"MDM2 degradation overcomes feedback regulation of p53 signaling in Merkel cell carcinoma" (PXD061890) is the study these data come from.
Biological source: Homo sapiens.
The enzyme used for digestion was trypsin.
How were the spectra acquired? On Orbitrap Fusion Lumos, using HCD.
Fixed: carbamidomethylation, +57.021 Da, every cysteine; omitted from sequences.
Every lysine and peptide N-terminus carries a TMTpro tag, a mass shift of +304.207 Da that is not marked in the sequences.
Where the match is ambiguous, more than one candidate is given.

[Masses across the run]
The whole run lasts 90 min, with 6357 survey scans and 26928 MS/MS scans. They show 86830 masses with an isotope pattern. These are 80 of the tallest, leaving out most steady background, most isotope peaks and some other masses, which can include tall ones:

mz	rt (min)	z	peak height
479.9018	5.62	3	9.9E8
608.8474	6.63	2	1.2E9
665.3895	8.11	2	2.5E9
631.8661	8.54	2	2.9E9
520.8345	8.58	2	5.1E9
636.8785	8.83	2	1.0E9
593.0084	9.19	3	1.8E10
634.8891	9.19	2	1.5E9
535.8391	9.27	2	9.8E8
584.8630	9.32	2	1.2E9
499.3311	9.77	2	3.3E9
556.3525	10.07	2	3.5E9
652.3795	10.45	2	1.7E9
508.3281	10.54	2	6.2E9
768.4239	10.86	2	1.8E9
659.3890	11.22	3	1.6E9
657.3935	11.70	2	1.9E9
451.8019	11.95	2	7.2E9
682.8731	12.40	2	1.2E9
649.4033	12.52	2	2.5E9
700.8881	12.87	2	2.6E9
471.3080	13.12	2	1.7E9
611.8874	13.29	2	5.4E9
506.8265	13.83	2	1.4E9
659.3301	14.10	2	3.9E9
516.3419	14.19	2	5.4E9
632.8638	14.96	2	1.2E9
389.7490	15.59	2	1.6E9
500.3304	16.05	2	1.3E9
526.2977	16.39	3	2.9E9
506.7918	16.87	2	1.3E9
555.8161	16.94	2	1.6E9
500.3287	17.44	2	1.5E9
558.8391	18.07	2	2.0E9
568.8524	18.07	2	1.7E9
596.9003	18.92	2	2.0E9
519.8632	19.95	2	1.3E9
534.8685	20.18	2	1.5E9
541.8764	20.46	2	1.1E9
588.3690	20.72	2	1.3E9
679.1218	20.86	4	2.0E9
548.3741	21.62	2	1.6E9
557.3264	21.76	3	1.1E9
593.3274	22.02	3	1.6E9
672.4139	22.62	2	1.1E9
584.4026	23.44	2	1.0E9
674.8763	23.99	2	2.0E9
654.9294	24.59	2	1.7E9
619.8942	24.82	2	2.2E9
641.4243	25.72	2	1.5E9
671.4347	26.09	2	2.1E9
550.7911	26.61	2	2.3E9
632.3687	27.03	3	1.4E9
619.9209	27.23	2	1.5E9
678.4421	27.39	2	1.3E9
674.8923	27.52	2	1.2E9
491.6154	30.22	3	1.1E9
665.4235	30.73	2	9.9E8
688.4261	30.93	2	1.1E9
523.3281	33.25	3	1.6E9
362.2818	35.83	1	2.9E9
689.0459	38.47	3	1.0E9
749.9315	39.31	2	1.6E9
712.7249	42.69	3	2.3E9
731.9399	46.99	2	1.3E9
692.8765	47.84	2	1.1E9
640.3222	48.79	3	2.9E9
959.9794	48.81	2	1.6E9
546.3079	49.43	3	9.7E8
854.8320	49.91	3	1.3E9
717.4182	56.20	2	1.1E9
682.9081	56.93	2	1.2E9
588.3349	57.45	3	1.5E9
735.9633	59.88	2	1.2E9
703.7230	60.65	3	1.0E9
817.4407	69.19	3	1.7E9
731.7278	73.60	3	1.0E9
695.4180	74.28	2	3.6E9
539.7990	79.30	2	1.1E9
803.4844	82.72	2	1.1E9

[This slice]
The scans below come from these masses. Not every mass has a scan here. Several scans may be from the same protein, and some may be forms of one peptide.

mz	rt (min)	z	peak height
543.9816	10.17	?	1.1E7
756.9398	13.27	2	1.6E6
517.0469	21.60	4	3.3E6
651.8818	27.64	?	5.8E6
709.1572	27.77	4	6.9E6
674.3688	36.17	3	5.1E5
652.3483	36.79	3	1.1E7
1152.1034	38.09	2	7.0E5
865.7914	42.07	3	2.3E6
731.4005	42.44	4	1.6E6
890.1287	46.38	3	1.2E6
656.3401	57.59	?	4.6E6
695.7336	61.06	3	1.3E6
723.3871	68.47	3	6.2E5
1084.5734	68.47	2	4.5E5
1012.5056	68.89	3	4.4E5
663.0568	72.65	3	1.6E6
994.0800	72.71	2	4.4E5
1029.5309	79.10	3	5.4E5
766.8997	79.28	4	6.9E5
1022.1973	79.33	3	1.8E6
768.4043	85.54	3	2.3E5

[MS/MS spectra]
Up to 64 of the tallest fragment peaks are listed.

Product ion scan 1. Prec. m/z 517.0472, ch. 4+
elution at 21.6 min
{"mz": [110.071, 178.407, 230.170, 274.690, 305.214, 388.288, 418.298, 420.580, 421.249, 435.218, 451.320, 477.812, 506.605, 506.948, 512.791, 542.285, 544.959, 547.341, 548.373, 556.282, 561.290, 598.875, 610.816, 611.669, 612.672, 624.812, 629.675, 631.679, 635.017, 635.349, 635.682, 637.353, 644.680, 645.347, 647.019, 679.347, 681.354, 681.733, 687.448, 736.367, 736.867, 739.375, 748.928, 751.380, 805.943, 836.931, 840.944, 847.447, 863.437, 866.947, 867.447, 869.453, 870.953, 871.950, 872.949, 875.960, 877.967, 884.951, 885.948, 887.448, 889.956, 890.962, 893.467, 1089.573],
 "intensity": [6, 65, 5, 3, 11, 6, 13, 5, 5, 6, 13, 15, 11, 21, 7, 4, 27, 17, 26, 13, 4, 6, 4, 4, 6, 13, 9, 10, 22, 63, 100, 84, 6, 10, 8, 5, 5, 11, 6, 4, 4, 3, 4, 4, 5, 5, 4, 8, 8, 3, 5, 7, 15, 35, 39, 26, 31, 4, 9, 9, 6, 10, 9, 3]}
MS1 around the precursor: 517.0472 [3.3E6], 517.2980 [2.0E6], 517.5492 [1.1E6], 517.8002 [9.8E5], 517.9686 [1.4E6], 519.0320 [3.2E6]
Potential peptides:
- LENGELEHIRPK with a sodium ion in place of a proton (+21.982 Da) (unlocalised) (confidence 40%)
Protein: Platelet-activating factor acetylhydrolase IB subunit alpha1 (PAFAH1B3, Q15102), if the peptide is right
What each peak is: 110.07 Imm-H | 274.69 y2^2 | 305.21 whole tag | 418.30 b1 | 451.32 y1 | 477.81 y5^2 | 506.61 b10^3 | 512.79 precursor-17^4 | 548.37 y2 | 598.88 y7^2 | 624.81 b8^2 | 681.35 b9^2 | 687.45 y3-17 | 748.93 y10^2

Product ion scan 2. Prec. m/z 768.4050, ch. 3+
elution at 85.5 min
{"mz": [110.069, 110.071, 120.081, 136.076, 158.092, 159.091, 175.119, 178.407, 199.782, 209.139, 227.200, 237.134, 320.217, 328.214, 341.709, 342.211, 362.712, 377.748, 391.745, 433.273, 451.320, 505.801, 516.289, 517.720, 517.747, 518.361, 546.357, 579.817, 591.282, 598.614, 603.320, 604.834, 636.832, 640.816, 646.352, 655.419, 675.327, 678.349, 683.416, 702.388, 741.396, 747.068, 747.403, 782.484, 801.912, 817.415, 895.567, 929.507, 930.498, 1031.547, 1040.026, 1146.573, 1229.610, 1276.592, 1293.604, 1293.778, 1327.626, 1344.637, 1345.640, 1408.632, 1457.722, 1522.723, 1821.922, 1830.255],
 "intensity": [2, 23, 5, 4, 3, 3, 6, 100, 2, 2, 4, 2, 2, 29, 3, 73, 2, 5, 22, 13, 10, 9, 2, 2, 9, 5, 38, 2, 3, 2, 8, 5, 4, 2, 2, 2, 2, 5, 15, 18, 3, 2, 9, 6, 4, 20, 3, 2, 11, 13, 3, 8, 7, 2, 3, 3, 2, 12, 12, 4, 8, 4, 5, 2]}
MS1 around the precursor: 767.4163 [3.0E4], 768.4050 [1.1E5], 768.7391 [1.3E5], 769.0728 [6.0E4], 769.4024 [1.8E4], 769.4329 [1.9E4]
Potential peptides:
- QIHVIDM(ox)DTIDVSNLNR (confidence 99%)
Protein: NEDD8-activating enzyme E1 catalytic subunit (UBA3, Q8TBC4)
What each peak is: 110.07 Imm-H | 158.09 y1-17 | 175.12 y1 | 209.14 internal HV-28 | 237.13 internal HV | 342.21 b3^2 | 391.75 b4^2 | 433.27 b1 | 505.80 b6^2 | 516.29 y4 | 518.36 a2 | 546.36 b2 | 603.32 y5 | 636.83 b8^2 | 655.42 a3 | 678.35 b9-18^2 | 683.42 b3 | 702.39 y6 | 747.07 precursor-64^3 | 782.48 b4 | 817.42 y7 | 895.57 b5 | 930.50 y8 | 1031.55 y9 | 1146.57 y10 | 1229.61 y11-64 | 1276.59 y11-17 | 1293.60 y11 | 1344.64 y12-64 | 1345.64 y12-64 iso1 | 1408.63 y12 | 1457.72 y13-64

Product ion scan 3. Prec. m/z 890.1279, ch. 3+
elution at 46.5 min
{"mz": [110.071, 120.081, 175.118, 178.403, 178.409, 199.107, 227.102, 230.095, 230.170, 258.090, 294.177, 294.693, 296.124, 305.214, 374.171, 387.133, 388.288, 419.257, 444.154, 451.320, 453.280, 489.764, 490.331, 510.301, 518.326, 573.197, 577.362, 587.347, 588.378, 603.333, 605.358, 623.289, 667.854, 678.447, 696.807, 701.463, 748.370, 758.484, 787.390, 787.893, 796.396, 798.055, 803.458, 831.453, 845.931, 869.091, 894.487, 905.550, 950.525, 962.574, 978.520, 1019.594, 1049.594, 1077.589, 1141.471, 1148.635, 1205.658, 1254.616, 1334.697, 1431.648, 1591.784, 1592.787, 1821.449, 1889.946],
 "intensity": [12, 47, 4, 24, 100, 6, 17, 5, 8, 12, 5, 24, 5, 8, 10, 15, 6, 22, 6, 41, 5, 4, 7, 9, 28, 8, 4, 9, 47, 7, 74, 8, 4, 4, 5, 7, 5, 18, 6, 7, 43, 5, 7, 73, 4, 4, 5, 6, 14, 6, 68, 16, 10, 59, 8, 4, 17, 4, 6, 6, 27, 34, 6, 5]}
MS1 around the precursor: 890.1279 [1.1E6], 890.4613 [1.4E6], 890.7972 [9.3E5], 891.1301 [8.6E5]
Potential peptides:
- NVSPEFVPCEGEGGFGLHK (confidence 99%)
Protein: Centrosomal protein of 152 kDa (CEP152, O94986)
What each peak is: 110.07 Imm-H | 120.08 Imm-F | 199.11 internal PE-28 | 227.10 internal PE | 230.10 internal PC-28 | 258.09 internal PC | 294.69 y2^2 | 305.21 whole tag | 374.17 internal PEF | 387.13 internal PCE | 419.26 b1 | 444.15 internal PCEG | 451.32 y1 | 453.28 y5^2 | 490.33 a2 | 510.30 y7^2 | 518.33 b2 | 573.20 internal PCEGE | 577.36 a3 | 587.35 b3-18 | 588.38 y2 | 603.33 y9^2 | 605.36 b3 | 667.85 y10^2 | 701.46 y3 | 758.48 y4 | 787.39 y12-18^2 | 787.89 y12-18^2 iso1 | 796.40 y12^2 | 803.46 a5 | 831.45 b5 | 845.93 y13^2 | 905.55 y5 | 950.53 a6 | 962.57 y6 | 978.52 b6 | 1019.59 y7 | 1049.59 a7 | 1077.59 b7 | 1148.64 y8 | 1205.66 y9 | 1591.78 y12 | 1592.79 y12 iso1

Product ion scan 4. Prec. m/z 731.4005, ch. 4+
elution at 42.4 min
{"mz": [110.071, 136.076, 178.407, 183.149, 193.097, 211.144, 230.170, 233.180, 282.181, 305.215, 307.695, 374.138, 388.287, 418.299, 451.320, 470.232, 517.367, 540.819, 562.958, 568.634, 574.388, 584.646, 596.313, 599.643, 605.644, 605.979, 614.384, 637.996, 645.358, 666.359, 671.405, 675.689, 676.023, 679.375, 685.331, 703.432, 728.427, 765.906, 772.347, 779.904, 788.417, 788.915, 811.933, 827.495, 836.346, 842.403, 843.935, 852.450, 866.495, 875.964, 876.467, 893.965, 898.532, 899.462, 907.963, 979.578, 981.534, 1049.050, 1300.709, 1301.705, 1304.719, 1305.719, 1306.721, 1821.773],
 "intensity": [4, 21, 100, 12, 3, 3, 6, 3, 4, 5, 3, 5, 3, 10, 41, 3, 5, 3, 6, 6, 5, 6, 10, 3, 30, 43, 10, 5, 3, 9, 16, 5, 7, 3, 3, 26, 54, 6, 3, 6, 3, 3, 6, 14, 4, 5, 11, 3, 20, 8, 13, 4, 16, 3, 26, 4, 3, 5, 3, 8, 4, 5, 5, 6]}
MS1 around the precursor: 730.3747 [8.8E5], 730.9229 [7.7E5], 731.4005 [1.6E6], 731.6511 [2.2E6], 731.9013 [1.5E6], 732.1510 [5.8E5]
Potential peptides:
- IVGEYLTGM(ox)HHQQPIAVGGYK (confidence 99%)
Protein: [Pyruvate dehydrogenase [acetyl-transferring]]-phosphatase 1, mitochondrial (PDP1, Q9P0J1)
What each peak is: 110.07 Imm-H | 136.08 Imm-Y | 183.15 internal PI-28 | 211.14 internal PI | 282.18 internal PIA | 305.22 whole tag | 307.70 y2^2 | 418.30 b1 | 451.32 y1 | 517.37 b2 | 562.96 b12^3 | 574.39 b3 | 605.64 b13^3 | 605.98 b13^3 iso1 | 614.38 y2 | 638.00 b14^3 | 671.41 y3 | 675.69 b15^3 | 676.02 b15^3 iso1 | 703.43 b4 | 728.43 y4 | 779.90 b11^2 | 827.50 y5 | 843.94 b12^2 | 866.50 b5 | 898.53 y6 | 907.96 b13^2 | 979.58 b6

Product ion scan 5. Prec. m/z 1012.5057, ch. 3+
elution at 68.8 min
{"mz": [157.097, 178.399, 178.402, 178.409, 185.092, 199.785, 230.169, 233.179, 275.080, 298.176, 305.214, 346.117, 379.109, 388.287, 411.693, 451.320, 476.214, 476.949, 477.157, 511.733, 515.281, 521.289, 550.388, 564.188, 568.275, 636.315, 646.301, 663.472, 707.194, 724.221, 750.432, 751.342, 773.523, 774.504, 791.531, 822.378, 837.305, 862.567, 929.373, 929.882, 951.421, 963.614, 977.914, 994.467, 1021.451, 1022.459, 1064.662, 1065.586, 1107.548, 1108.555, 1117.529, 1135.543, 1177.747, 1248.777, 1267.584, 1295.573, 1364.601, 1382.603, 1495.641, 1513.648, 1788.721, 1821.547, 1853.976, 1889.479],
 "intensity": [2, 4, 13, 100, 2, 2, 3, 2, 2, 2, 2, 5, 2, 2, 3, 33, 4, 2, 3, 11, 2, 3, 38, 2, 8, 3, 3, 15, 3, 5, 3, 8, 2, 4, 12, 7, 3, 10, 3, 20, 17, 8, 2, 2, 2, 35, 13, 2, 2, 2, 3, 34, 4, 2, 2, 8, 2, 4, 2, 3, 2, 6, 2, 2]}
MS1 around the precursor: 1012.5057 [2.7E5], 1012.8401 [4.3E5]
Potential peptides:
- TDDDAEAICSMCNALTTAQIVK (confidence 99%)
Protein: Unconventional myosin-Va (MYO5A, Q9Y4I1)
What each peak is: 275.08 internal CN | 305.21 whole tag | 346.12 internal CNA | 379.11 internal CSM | 451.32 y1 | 477.16 internal MCNA | 521.29 b2 | 550.39 y2 | 636.32 b3 | 663.47 y3 | 751.34 b4 | 773.52 y4-18 | 774.50 y4-17 | 791.53 y4 | 822.38 b5 | 862.57 y5 | 951.42 b6 | 963.61 y6 | 994.47 a7 | 1022.46 b7 | 1064.66 y7 | 1107.55 a8 | 1108.56 a8 iso1 | 1117.53 b8-18 | 1135.54 b8 | 1177.75 y8 | 1248.78 y9 | 1267.58 a9 | 1295.57 b9 | 1364.60 b10-18 | 1382.60 b10 | 1495.64 b11-18 | 1513.65 b11

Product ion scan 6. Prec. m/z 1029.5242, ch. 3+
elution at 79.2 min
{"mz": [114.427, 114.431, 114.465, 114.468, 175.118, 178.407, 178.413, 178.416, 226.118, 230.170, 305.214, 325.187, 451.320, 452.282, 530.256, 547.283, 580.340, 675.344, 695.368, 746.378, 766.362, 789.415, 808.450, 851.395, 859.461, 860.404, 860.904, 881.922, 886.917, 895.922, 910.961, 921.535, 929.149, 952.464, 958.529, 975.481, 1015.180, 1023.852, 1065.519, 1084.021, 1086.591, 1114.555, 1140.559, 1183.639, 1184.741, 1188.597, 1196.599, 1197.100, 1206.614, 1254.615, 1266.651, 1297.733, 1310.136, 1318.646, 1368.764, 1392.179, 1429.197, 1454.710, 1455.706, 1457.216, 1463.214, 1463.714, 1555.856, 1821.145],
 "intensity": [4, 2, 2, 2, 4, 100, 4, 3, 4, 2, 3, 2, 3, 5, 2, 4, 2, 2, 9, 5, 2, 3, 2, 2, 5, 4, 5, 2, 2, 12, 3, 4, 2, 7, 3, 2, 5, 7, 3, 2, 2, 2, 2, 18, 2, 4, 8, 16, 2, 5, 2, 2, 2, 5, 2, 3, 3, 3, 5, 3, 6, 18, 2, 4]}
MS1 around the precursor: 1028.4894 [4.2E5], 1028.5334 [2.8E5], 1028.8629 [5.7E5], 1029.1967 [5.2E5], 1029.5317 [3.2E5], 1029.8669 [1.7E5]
Potential peptides:
- FQDLLSEENESTALPQVLAQPSTSR, carrying a sodium ion in place of a proton (+21.982 Da) at an undetermined site (confidence 90%)
Protein: Serine/threonine-protein kinase Chk2 (CHEK2, O96017)
What each peak is: 175.12 y1 | 305.21 whole tag | 325.19 internal PQV | 452.28 b1 | 530.26 y5-17 | 547.28 y5 | 580.34 b2 | 675.34 y6 | 695.37 b3 | 746.38 y7 | 808.45 b4 | 859.46 y8 | 910.96 y17^2 | 921.54 b5 | 958.53 y9 | 975.48 y18^2 | 1023.85 precursor-17^3 | 1086.59 y10 | 1183.64 y11 | 1196.60 y22^2 | 1197.10 y22^2 iso1 | 1266.65 b8

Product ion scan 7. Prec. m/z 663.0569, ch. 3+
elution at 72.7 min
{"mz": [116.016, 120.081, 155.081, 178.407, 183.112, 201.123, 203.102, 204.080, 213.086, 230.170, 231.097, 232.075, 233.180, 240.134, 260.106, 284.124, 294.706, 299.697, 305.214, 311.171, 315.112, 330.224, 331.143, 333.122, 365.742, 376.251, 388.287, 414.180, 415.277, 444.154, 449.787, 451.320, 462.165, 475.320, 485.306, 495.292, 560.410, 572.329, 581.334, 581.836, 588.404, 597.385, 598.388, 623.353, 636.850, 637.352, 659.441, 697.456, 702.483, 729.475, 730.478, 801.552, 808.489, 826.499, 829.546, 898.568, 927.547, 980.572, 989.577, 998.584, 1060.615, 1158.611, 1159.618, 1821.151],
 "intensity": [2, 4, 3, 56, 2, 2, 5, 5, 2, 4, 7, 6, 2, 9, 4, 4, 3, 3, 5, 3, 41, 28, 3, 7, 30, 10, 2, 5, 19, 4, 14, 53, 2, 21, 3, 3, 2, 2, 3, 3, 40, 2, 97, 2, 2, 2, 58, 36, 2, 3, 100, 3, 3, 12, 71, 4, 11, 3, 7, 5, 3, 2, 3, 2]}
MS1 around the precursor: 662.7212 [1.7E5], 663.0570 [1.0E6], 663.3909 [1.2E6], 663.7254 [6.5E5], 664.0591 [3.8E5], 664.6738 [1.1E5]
Potential peptides:
- AVIAAVCATEVFK (confidence 99%)
Protein: NEDD8-activating enzyme E1 catalytic subunit (UBA3, Q8TBC4)
What each peak is: 120.08 Imm-F | 203.10 internal TE-28 | 204.08 internal CA-28 | 213.09 internal TE-18 | 231.10 internal TE | 232.08 internal CA | 260.11 internal VC | 299.70 y2^2 | 305.21 whole tag | 315.11 internal CAT-18 | 331.14 internal AVC | 333.12 internal CAT | 376.25 b1 | 451.32 y1 | 462.17 internal CATE | 475.32 b2 | 560.41 a3 | 588.40 b3 | 598.39 y2 | 659.44 b4 | 697.46 y3 | 702.48 a5 | 730.48 b5 | 801.55 a6 | 808.49 y4-18 | 826.50 y4 | 829.55 b6 | 927.55 y5 | 980.57 y6-18 | 989.58 b7 | 998.58 y6 | 1060.62 b8 | 1158.61 y7 | 1159.62 y7 iso1

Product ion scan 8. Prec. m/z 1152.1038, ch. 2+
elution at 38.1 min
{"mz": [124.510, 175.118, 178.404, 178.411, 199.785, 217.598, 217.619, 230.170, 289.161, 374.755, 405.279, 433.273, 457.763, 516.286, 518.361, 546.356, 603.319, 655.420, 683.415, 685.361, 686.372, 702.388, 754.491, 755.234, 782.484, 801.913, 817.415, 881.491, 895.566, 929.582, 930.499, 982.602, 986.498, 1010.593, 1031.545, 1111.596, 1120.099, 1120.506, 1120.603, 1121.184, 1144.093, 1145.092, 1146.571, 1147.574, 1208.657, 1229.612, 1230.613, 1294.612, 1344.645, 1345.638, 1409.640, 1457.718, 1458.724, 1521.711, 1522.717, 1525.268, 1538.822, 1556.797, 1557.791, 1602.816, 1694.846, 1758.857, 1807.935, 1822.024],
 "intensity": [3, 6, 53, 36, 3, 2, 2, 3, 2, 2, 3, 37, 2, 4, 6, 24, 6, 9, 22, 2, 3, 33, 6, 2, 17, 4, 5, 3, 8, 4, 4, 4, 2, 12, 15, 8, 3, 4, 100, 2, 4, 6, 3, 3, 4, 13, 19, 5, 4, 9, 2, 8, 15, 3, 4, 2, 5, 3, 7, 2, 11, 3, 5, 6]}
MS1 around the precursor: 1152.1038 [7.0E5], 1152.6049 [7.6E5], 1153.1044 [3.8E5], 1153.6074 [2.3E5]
Same neutral mass as scan 2, in a different charge state, but 47 min earlier. Shared peaks include that scan's y1, y4, y5, y6, y7, y8, y9 and y10.
Potential peptides:
- QIHVIDM(ox)DTIDVSNLNR (confidence 99%)
Protein: NEDD8-activating enzyme E1 catalytic subunit (UBA3, Q8TBC4)
What each peak is: 175.12 y1 | 289.16 y2 | 405.28 a1 | 433.27 b1 | 516.29 y4 | 518.36 a2 | 546.36 b2 | 603.32 y5 | 655.42 a3 | 683.42 b3 | 685.36 y6-17 | 702.39 y6 | 754.49 a4 | 782.48 b4 | 817.42 y7 | 895.57 b5 | 930.50 y8 | 982.60 a6 | 1010.59 b6 | 1031.55 y9 | 1120.10 precursor-64^2 | 1146.57 y10 | 1147.57 y10 iso1 | 1208.66 b8-64 | 1229.61 y11-64 | 1230.61 y11-64 iso1 | 1457.72 y13-64 | 1521.71 y13 | 1522.72 y13 iso1 | 1556.80 y14-64

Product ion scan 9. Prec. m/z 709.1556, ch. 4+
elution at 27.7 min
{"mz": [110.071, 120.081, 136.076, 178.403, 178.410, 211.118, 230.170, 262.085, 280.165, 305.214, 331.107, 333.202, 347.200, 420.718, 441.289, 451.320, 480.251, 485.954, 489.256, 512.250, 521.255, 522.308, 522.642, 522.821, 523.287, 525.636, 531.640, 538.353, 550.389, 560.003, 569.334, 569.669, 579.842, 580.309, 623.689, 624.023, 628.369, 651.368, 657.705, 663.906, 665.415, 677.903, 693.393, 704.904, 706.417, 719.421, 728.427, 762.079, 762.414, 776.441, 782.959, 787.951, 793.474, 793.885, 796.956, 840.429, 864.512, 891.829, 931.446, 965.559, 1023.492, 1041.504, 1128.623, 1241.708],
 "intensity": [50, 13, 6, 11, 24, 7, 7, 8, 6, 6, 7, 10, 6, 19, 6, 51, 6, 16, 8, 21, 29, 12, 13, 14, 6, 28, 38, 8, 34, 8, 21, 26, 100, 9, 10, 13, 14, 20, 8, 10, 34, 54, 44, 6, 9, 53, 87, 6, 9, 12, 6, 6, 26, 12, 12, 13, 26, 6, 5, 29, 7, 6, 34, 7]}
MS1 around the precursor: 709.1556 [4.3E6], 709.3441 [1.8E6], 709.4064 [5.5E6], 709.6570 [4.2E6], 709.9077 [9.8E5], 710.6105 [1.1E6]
Potential peptides:
- KGSYNPVTHIYTAQDVK (confidence 99%)
Protein: Beta-hexosaminidase subunit alpha (HEXA, P06865)
What each peak is: 110.07 Imm-H | 136.08 Imm-Y | 305.21 whole tag | 441.29 b3^2 | 451.32 y1 | 522.82 b4^2 | 531.64 b9^3 | 550.39 y2 | 569.33 b10^3 | 569.67 b10^3 iso1 | 579.84 b5^2 | 623.69 b11^3 | 624.02 b11^3 iso1 | 628.37 b6^2 | 665.42 y3 | 677.90 b7^2 | 704.90 precursor-17^4 | 719.42 b8-18^2 | 728.43 b8^2 | 762.08 b15^3 | 762.41 b15^3 iso1 | 776.44 y4-17 | 787.95 b9-18^2 | 793.47 y4 | 796.96 b9^2 | 864.51 y5 | 965.56 y6 | 1128.62 y7 | 1241.71 y8

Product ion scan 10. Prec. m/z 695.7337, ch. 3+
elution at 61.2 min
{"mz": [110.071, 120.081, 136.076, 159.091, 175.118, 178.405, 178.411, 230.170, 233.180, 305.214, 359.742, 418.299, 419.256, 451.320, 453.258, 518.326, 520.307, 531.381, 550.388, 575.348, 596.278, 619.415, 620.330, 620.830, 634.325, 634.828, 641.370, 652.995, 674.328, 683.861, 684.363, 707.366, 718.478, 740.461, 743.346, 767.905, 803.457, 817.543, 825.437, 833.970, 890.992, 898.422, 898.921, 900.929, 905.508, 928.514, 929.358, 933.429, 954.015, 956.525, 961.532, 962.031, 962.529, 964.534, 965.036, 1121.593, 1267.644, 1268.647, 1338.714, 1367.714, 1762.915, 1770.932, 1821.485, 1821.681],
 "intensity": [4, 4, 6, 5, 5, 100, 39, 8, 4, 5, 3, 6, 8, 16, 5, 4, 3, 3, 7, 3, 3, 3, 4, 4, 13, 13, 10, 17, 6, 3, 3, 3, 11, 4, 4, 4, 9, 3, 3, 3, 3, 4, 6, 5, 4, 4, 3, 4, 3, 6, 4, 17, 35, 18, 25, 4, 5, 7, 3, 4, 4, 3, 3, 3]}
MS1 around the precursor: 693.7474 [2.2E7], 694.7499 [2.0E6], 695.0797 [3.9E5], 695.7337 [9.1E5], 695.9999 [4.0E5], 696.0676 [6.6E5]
Potential peptides: unassigned

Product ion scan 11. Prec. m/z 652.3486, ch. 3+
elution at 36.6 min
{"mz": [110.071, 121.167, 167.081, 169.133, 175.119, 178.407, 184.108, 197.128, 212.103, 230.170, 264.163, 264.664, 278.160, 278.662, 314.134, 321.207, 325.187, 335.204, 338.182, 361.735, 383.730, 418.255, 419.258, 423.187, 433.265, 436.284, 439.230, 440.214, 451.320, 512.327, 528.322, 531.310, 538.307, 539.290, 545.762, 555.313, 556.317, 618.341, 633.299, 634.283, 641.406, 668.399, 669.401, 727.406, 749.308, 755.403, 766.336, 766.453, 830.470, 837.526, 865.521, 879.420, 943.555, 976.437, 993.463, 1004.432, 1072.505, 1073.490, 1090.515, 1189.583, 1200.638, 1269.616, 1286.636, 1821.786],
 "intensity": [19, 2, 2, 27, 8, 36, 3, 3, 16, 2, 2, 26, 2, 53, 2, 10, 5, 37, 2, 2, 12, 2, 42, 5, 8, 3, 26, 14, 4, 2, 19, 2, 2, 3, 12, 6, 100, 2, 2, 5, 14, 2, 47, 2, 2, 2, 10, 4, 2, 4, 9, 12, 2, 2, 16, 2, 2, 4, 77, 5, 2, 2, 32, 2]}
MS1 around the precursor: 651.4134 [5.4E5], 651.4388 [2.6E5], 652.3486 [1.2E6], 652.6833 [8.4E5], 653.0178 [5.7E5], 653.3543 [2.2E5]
Potential peptides:
- NHLPVPNLDPDTYR (confidence 99%)
Protein: Sulfite oxidase, mitochondrial (SUOX, P51687)
What each peak is: 110.07 Imm-H | 169.13 internal PV-28 | 175.12 y1 | 184.11 internal PN-28 | 197.13 internal PV | 212.10 internal PN | 278.66 b2^2 | 314.13 internal PDT | 325.19 internal PNL | 335.20 b3^2 | 338.18 y2 | 383.73 b4^2 | 419.26 b1 | 433.27 b5^2 | 439.23 y3 | 440.21 y7^2 | 528.32 a2 | 538.31 b2-18 | 539.29 b2-17 | 545.76 y9^2 | 556.32 b2 | 633.30 y5-18 | 634.28 y5-17 | 641.41 a3 | 669.40 b3 | 749.31 y6-17 | 766.34 y6 | 766.45 b4 | 837.53 a5 | 865.52 b5 | 879.42 y7 | 976.44 y8-17 | 993.46 y8 | 1072.51 y9-18 | 1073.49 y9-17 | 1090.52 y9 | 1189.58 y10 | 1269.62 y11-17 | 1286.64 y11

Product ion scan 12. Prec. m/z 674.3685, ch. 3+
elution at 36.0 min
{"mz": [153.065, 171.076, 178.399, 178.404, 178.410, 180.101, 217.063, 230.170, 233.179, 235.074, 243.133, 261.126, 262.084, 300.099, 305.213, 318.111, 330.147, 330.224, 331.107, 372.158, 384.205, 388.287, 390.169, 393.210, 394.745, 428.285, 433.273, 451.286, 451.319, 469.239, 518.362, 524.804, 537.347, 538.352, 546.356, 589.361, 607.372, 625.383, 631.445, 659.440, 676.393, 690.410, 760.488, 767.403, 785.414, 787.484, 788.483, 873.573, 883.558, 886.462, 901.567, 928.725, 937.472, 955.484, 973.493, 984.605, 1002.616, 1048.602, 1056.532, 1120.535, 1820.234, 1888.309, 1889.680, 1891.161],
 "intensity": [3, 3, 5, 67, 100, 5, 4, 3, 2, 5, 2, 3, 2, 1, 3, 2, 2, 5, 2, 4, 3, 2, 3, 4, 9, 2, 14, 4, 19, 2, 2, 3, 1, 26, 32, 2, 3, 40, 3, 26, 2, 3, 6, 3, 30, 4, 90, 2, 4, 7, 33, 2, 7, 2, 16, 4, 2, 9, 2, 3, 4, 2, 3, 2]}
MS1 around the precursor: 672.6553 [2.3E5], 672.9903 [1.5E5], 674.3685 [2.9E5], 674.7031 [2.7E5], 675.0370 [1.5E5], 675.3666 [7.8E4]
Potential peptides:
- QLLEIM(ox)STCSSK (confidence 99%)
Protein: Centrosomal protein of 152 kDa (CEP152, O94986)
What each peak is: 217.06 internal M(ox)S-18 | 235.07 internal M(ox)S | 243.13 internal LE | 261.13 internal IM(ox) | 262.08 internal TC | 305.21 whole tag | 372.16 internal EIM(ox)-18 | 384.21 y4-18^2 | 390.17 internal EIM(ox) | 393.21 y4^2 | 433.27 b1 | 451.32 y1 | 518.36 a2 | 538.35 y2 | 546.36 b2 | 607.37 y3-18 | 625.38 y3 | 631.45 a3 | 659.44 b3 | 760.49 a4 | 767.40 y4-18 | 785.41 y4 | 788.48 b4 | 873.57 a5 | 883.56 b5-18 | 886.46 y5 | 901.57 b5 | 955.48 y6-18 | 973.49 y6 | 984.61 b6-64 | 1048.60 b6 | 1056.53 y7-64 | 1120.54 y7

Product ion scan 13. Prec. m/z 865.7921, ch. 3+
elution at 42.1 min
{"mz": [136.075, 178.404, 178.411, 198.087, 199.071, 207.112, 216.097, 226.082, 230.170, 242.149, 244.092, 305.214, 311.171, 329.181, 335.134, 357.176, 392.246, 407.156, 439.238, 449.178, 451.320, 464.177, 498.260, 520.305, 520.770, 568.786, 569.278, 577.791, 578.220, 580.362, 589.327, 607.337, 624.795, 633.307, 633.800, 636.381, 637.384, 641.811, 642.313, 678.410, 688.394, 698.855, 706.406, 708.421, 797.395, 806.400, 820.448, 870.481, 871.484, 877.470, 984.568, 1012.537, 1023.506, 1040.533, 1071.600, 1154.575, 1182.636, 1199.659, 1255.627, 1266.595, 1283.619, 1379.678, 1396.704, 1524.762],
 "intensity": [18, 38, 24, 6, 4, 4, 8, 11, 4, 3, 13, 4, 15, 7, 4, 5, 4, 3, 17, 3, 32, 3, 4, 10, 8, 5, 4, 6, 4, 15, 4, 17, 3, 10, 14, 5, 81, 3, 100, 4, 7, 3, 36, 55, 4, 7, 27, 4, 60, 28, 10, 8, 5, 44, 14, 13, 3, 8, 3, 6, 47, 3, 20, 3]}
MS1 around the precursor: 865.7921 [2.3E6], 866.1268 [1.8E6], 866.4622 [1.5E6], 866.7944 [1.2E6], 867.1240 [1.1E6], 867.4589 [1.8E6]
Potential peptides:
- SQSVNGYNEIQSLYAGEK (confidence 99%)
Protein: Centrosomal protein of 152 kDa (CEP152, O94986)
What each peak is: 136.08 Imm-Y | 198.09 internal QS-18 | 216.10 internal QS | 226.08 internal NE-18 | 242.15 internal IQ | 244.09 internal NE | 305.21 whole tag | 311.17 internal IQS-18 | 329.18 internal IQS | 335.13 internal NGY | 357.18 internal NEI | 392.25 b1 | 407.16 internal YNE | 449.18 internal NGYN | 451.32 y1 | 464.18 internal GYNE | 520.31 b2 | 580.36 y2 | 589.33 b3-18 | 607.34 b3 | 637.38 y3 | 678.41 a4 | 688.39 b4-18 | 706.41 b4 | 708.42 y4 | 820.45 b5 | 871.48 y5 | 877.47 b6 | 984.57 y6 | 1012.54 a7 | 1023.51 b7-17 | 1040.53 b7 | 1071.60 y7 | 1154.58 b8 | 1182.64 y8-17 | 1199.66 y8 | 1255.63 a9 | 1266.60 b9-17 | 1283.62 b9 | 1379.68 b10-17 | 1396.70 b10 | 1524.76 b11

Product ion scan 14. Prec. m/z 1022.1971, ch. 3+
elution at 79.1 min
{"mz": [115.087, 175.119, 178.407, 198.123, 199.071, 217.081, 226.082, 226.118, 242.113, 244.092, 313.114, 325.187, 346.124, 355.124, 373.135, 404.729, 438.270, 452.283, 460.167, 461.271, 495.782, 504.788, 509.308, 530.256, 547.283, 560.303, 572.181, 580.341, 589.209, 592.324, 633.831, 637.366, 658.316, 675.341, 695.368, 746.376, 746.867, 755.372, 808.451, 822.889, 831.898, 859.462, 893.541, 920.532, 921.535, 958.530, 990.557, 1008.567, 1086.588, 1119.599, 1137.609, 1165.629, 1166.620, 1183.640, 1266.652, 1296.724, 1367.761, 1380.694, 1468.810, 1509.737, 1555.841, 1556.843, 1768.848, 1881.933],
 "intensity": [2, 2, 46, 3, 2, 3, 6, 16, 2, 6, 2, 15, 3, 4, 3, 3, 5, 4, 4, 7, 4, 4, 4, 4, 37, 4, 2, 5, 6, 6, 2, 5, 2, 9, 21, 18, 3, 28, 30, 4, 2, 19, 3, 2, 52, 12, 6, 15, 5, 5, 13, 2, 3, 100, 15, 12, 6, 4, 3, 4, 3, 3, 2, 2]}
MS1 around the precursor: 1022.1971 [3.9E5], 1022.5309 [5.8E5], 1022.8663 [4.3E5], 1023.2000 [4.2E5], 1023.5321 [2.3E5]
Compared with scan 6, the neutral mass is about 21.98 Da lighter. Recurring here: scan 6's y1, y5, y6, y7, y8, y9, y10 and y11.
Potential peptides:
- FQDLLSEENESTALPQVLAQPSTSR (confidence 99%)
Protein: Serine/threonine-protein kinase Chk2 (CHEK2, O96017)
What each peak is: 175.12 y1 | 198.12 internal PQ-28 | 199.07 internal SE-18 | 217.08 internal SE | 226.12 internal PQ | 244.09 internal QD | 325.19 internal PQV | 346.12 internal SEE | 355.12 internal EEN-18 | 373.14 internal EEN | 438.27 internal LPQV | 452.28 b1 | 460.17 internal SEEN | 509.31 internal PQVLA | 530.26 y5-17 | 547.28 y5 | 580.34 b2 | 592.32 y11^2 | 637.37 internal PQVLAQ | 658.32 y6-17 | 675.34 y6 | 695.37 b3 | 746.38 y7 | 808.45 b4 | 859.46 y8 | 893.54 a5 | 921.54 b5 | 958.53 y9 | 990.56 b6-18 | 1008.57 b6 | 1086.59 y10 | 1119.60 b7-18 | 1137.61 b7 | 1165.63 y11-18 | 1166.62 y11-17 | 1183.64 y11 | 1266.65 b8 | 1296.72 y12 | 1367.76 y13 | 1380.69 b9 | 1468.81 y14 | 1509.74 b10 | 1555.84 y15 | 1556.84 y15 iso1 | 1768.85 b13 | 1881.93 b14

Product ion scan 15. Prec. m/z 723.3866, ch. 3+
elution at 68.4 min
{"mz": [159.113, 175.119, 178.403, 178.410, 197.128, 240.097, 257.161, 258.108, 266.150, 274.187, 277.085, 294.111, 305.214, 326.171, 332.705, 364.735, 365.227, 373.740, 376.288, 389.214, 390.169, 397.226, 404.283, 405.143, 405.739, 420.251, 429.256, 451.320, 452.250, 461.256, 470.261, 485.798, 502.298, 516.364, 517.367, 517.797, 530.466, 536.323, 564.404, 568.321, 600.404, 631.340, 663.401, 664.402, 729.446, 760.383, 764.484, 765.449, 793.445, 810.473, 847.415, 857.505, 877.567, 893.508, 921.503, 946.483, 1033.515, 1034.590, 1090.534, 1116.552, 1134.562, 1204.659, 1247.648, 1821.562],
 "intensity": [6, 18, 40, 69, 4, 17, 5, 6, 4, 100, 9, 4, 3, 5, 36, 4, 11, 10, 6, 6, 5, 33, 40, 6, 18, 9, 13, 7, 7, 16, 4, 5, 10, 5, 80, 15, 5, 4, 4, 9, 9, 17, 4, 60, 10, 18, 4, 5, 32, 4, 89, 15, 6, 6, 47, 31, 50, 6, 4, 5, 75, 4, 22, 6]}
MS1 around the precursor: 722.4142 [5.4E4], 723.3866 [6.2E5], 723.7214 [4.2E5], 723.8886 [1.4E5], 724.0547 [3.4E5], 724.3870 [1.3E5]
Potential peptides:
- VLM(ox)EQLTSVSEELDVR (confidence 99%)
Protein: Unconventional myosin-Va (MYO5A, Q9Y4I1)
What each peak is: 175.12 y1 | 240.10 internal EQ-18 | 257.16 y2-17 | 258.11 internal EQ | 274.19 y2 | 277.09 internal M(ox)E | 305.21 whole tag | 376.29 a1 | 389.21 y3 | 390.17 internal LM(ox)E | 404.28 b1 | 405.14 internal M(ox)EQ | 502.30 y4 | 517.37 b2 | 600.40 b3-64 | 631.34 y5 | 664.40 b3 | 729.45 b4-64 | 760.38 y6 | 765.45 a4 | 793.45 b4 | 847.42 y7 | 857.51 b5-64 | 893.51 a5 | 921.50 b5 | 946.48 y8 | 1033.52 y9 | 1034.59 b6 | 1116.55 y10-18 | 1134.56 y10 | 1204.66 b8-18 | 1247.65 y11

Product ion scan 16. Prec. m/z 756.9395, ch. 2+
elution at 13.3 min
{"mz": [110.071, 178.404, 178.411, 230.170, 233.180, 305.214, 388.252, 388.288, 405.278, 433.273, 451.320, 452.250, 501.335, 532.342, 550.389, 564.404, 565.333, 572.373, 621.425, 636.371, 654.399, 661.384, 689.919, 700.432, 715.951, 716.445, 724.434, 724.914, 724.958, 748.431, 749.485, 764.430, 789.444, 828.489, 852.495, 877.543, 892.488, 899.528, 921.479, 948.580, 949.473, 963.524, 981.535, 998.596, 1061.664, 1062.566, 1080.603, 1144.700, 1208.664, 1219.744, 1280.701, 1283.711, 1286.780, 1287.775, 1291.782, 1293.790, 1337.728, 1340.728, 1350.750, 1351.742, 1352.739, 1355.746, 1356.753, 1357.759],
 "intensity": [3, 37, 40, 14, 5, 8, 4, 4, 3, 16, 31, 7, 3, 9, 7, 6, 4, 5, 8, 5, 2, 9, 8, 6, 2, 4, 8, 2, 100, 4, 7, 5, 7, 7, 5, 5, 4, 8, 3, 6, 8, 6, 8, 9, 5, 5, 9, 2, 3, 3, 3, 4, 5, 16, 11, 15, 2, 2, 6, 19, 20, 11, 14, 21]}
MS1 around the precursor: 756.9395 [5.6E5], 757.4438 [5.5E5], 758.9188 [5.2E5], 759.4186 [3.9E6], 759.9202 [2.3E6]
Potential peptides:
- QVEQCLK (confidence 99%)
Protein: Nucleolus and neural progenitor protein (NEPRO, Q6NW34)
What each peak is: 305.21 whole tag | 405.28 a1 | 433.27 b1 | 451.32 y1 | 532.34 b2 | 564.40 y2 | 661.38 b3 | 724.43 y3 | 748.43 precursor-17^2 | 789.44 b4 | 852.50 y4 | 921.48 a5 | 949.47 b5 | 963.52 y5-18 | 981.54 y5 | 1062.57 b6 | 1080.60 y6

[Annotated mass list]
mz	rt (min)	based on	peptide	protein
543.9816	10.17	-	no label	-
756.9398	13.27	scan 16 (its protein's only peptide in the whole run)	QVEQCLK	NEPRO (rests on one peptide)
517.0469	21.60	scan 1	LENGELEHIRPK and a sodium ion in place of a proton (+21.982 Da), position not fixed by the fragments (only a guess)	PAFAH1B3, if the peptide is right
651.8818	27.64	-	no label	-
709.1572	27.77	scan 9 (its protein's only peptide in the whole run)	KGSYNPVTHIYTAQDVK	HEXA (rests on one peptide)
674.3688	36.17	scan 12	QLLEIM(ox)STCSSK	CEP152
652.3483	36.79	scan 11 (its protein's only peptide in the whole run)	NHLPVPNLDPDTYR	SUOX (rests on one peptide)
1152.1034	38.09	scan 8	QIHVIDM(ox)DTIDVSNLNR	UBA3
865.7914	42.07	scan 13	SQSVNGYNEIQSLYAGEK	CEP152
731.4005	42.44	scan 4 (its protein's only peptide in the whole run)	IVGEYLTGM(ox)HHQQPIAVGGYK	PDP1 (rests on one peptide)
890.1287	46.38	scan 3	NVSPEFVPCEGEGGFGLHK	CEP152
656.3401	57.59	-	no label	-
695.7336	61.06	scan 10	no label	-
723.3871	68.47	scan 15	VLM(ox)EQLTSVSEELDVR	MYO5A
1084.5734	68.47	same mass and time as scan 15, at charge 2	VLM(ox)EQLTSVSEELDVR	MYO5A
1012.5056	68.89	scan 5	TDDDAEAICSMCNALTTAQIVK	MYO5A
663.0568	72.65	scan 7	AVIAAVCATEVFK	UBA3
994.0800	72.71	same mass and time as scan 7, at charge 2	AVIAAVCATEVFK	UBA3
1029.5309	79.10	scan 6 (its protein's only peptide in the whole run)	FQDLLSEENESTALPQVLAQPSTSR with a sodium ion in place of a proton (+21.982 Da) (unlocalised)	CHEK2 (rests on one peptide)
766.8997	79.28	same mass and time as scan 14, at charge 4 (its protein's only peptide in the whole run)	FQDLLSEENESTALPQVLAQPSTSR	CHEK2 (rests on one peptide)
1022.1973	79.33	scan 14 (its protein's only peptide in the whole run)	FQDLLSEENESTALPQVLAQPSTSR	CHEK2 (rests on one peptide)
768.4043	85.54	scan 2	QIHVIDM(ox)DTIDVSNLNR	UBA3

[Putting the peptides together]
- Scans 2, 7 and 8: 2 peptides of NEDD8-activating enzyme E1 catalytic subunit (UBA3, Q8TBC4). These scans cover residues 95-111 and 318-330 of its 463 residues.
- Scans 3, 12 and 13: 3 peptides of Centrosomal protein of 152 kDa (CEP152, O94986). These scans cover residues 83-100, 1069-1080 and 1459-1477 of its 1710 residues.
- Scans 5 and 15: 2 peptides of Unconventional myosin-Va (MYO5A, Q9Y4I1). These scans cover residues 1247-1262 and 1760-1781 of its 1855 residues.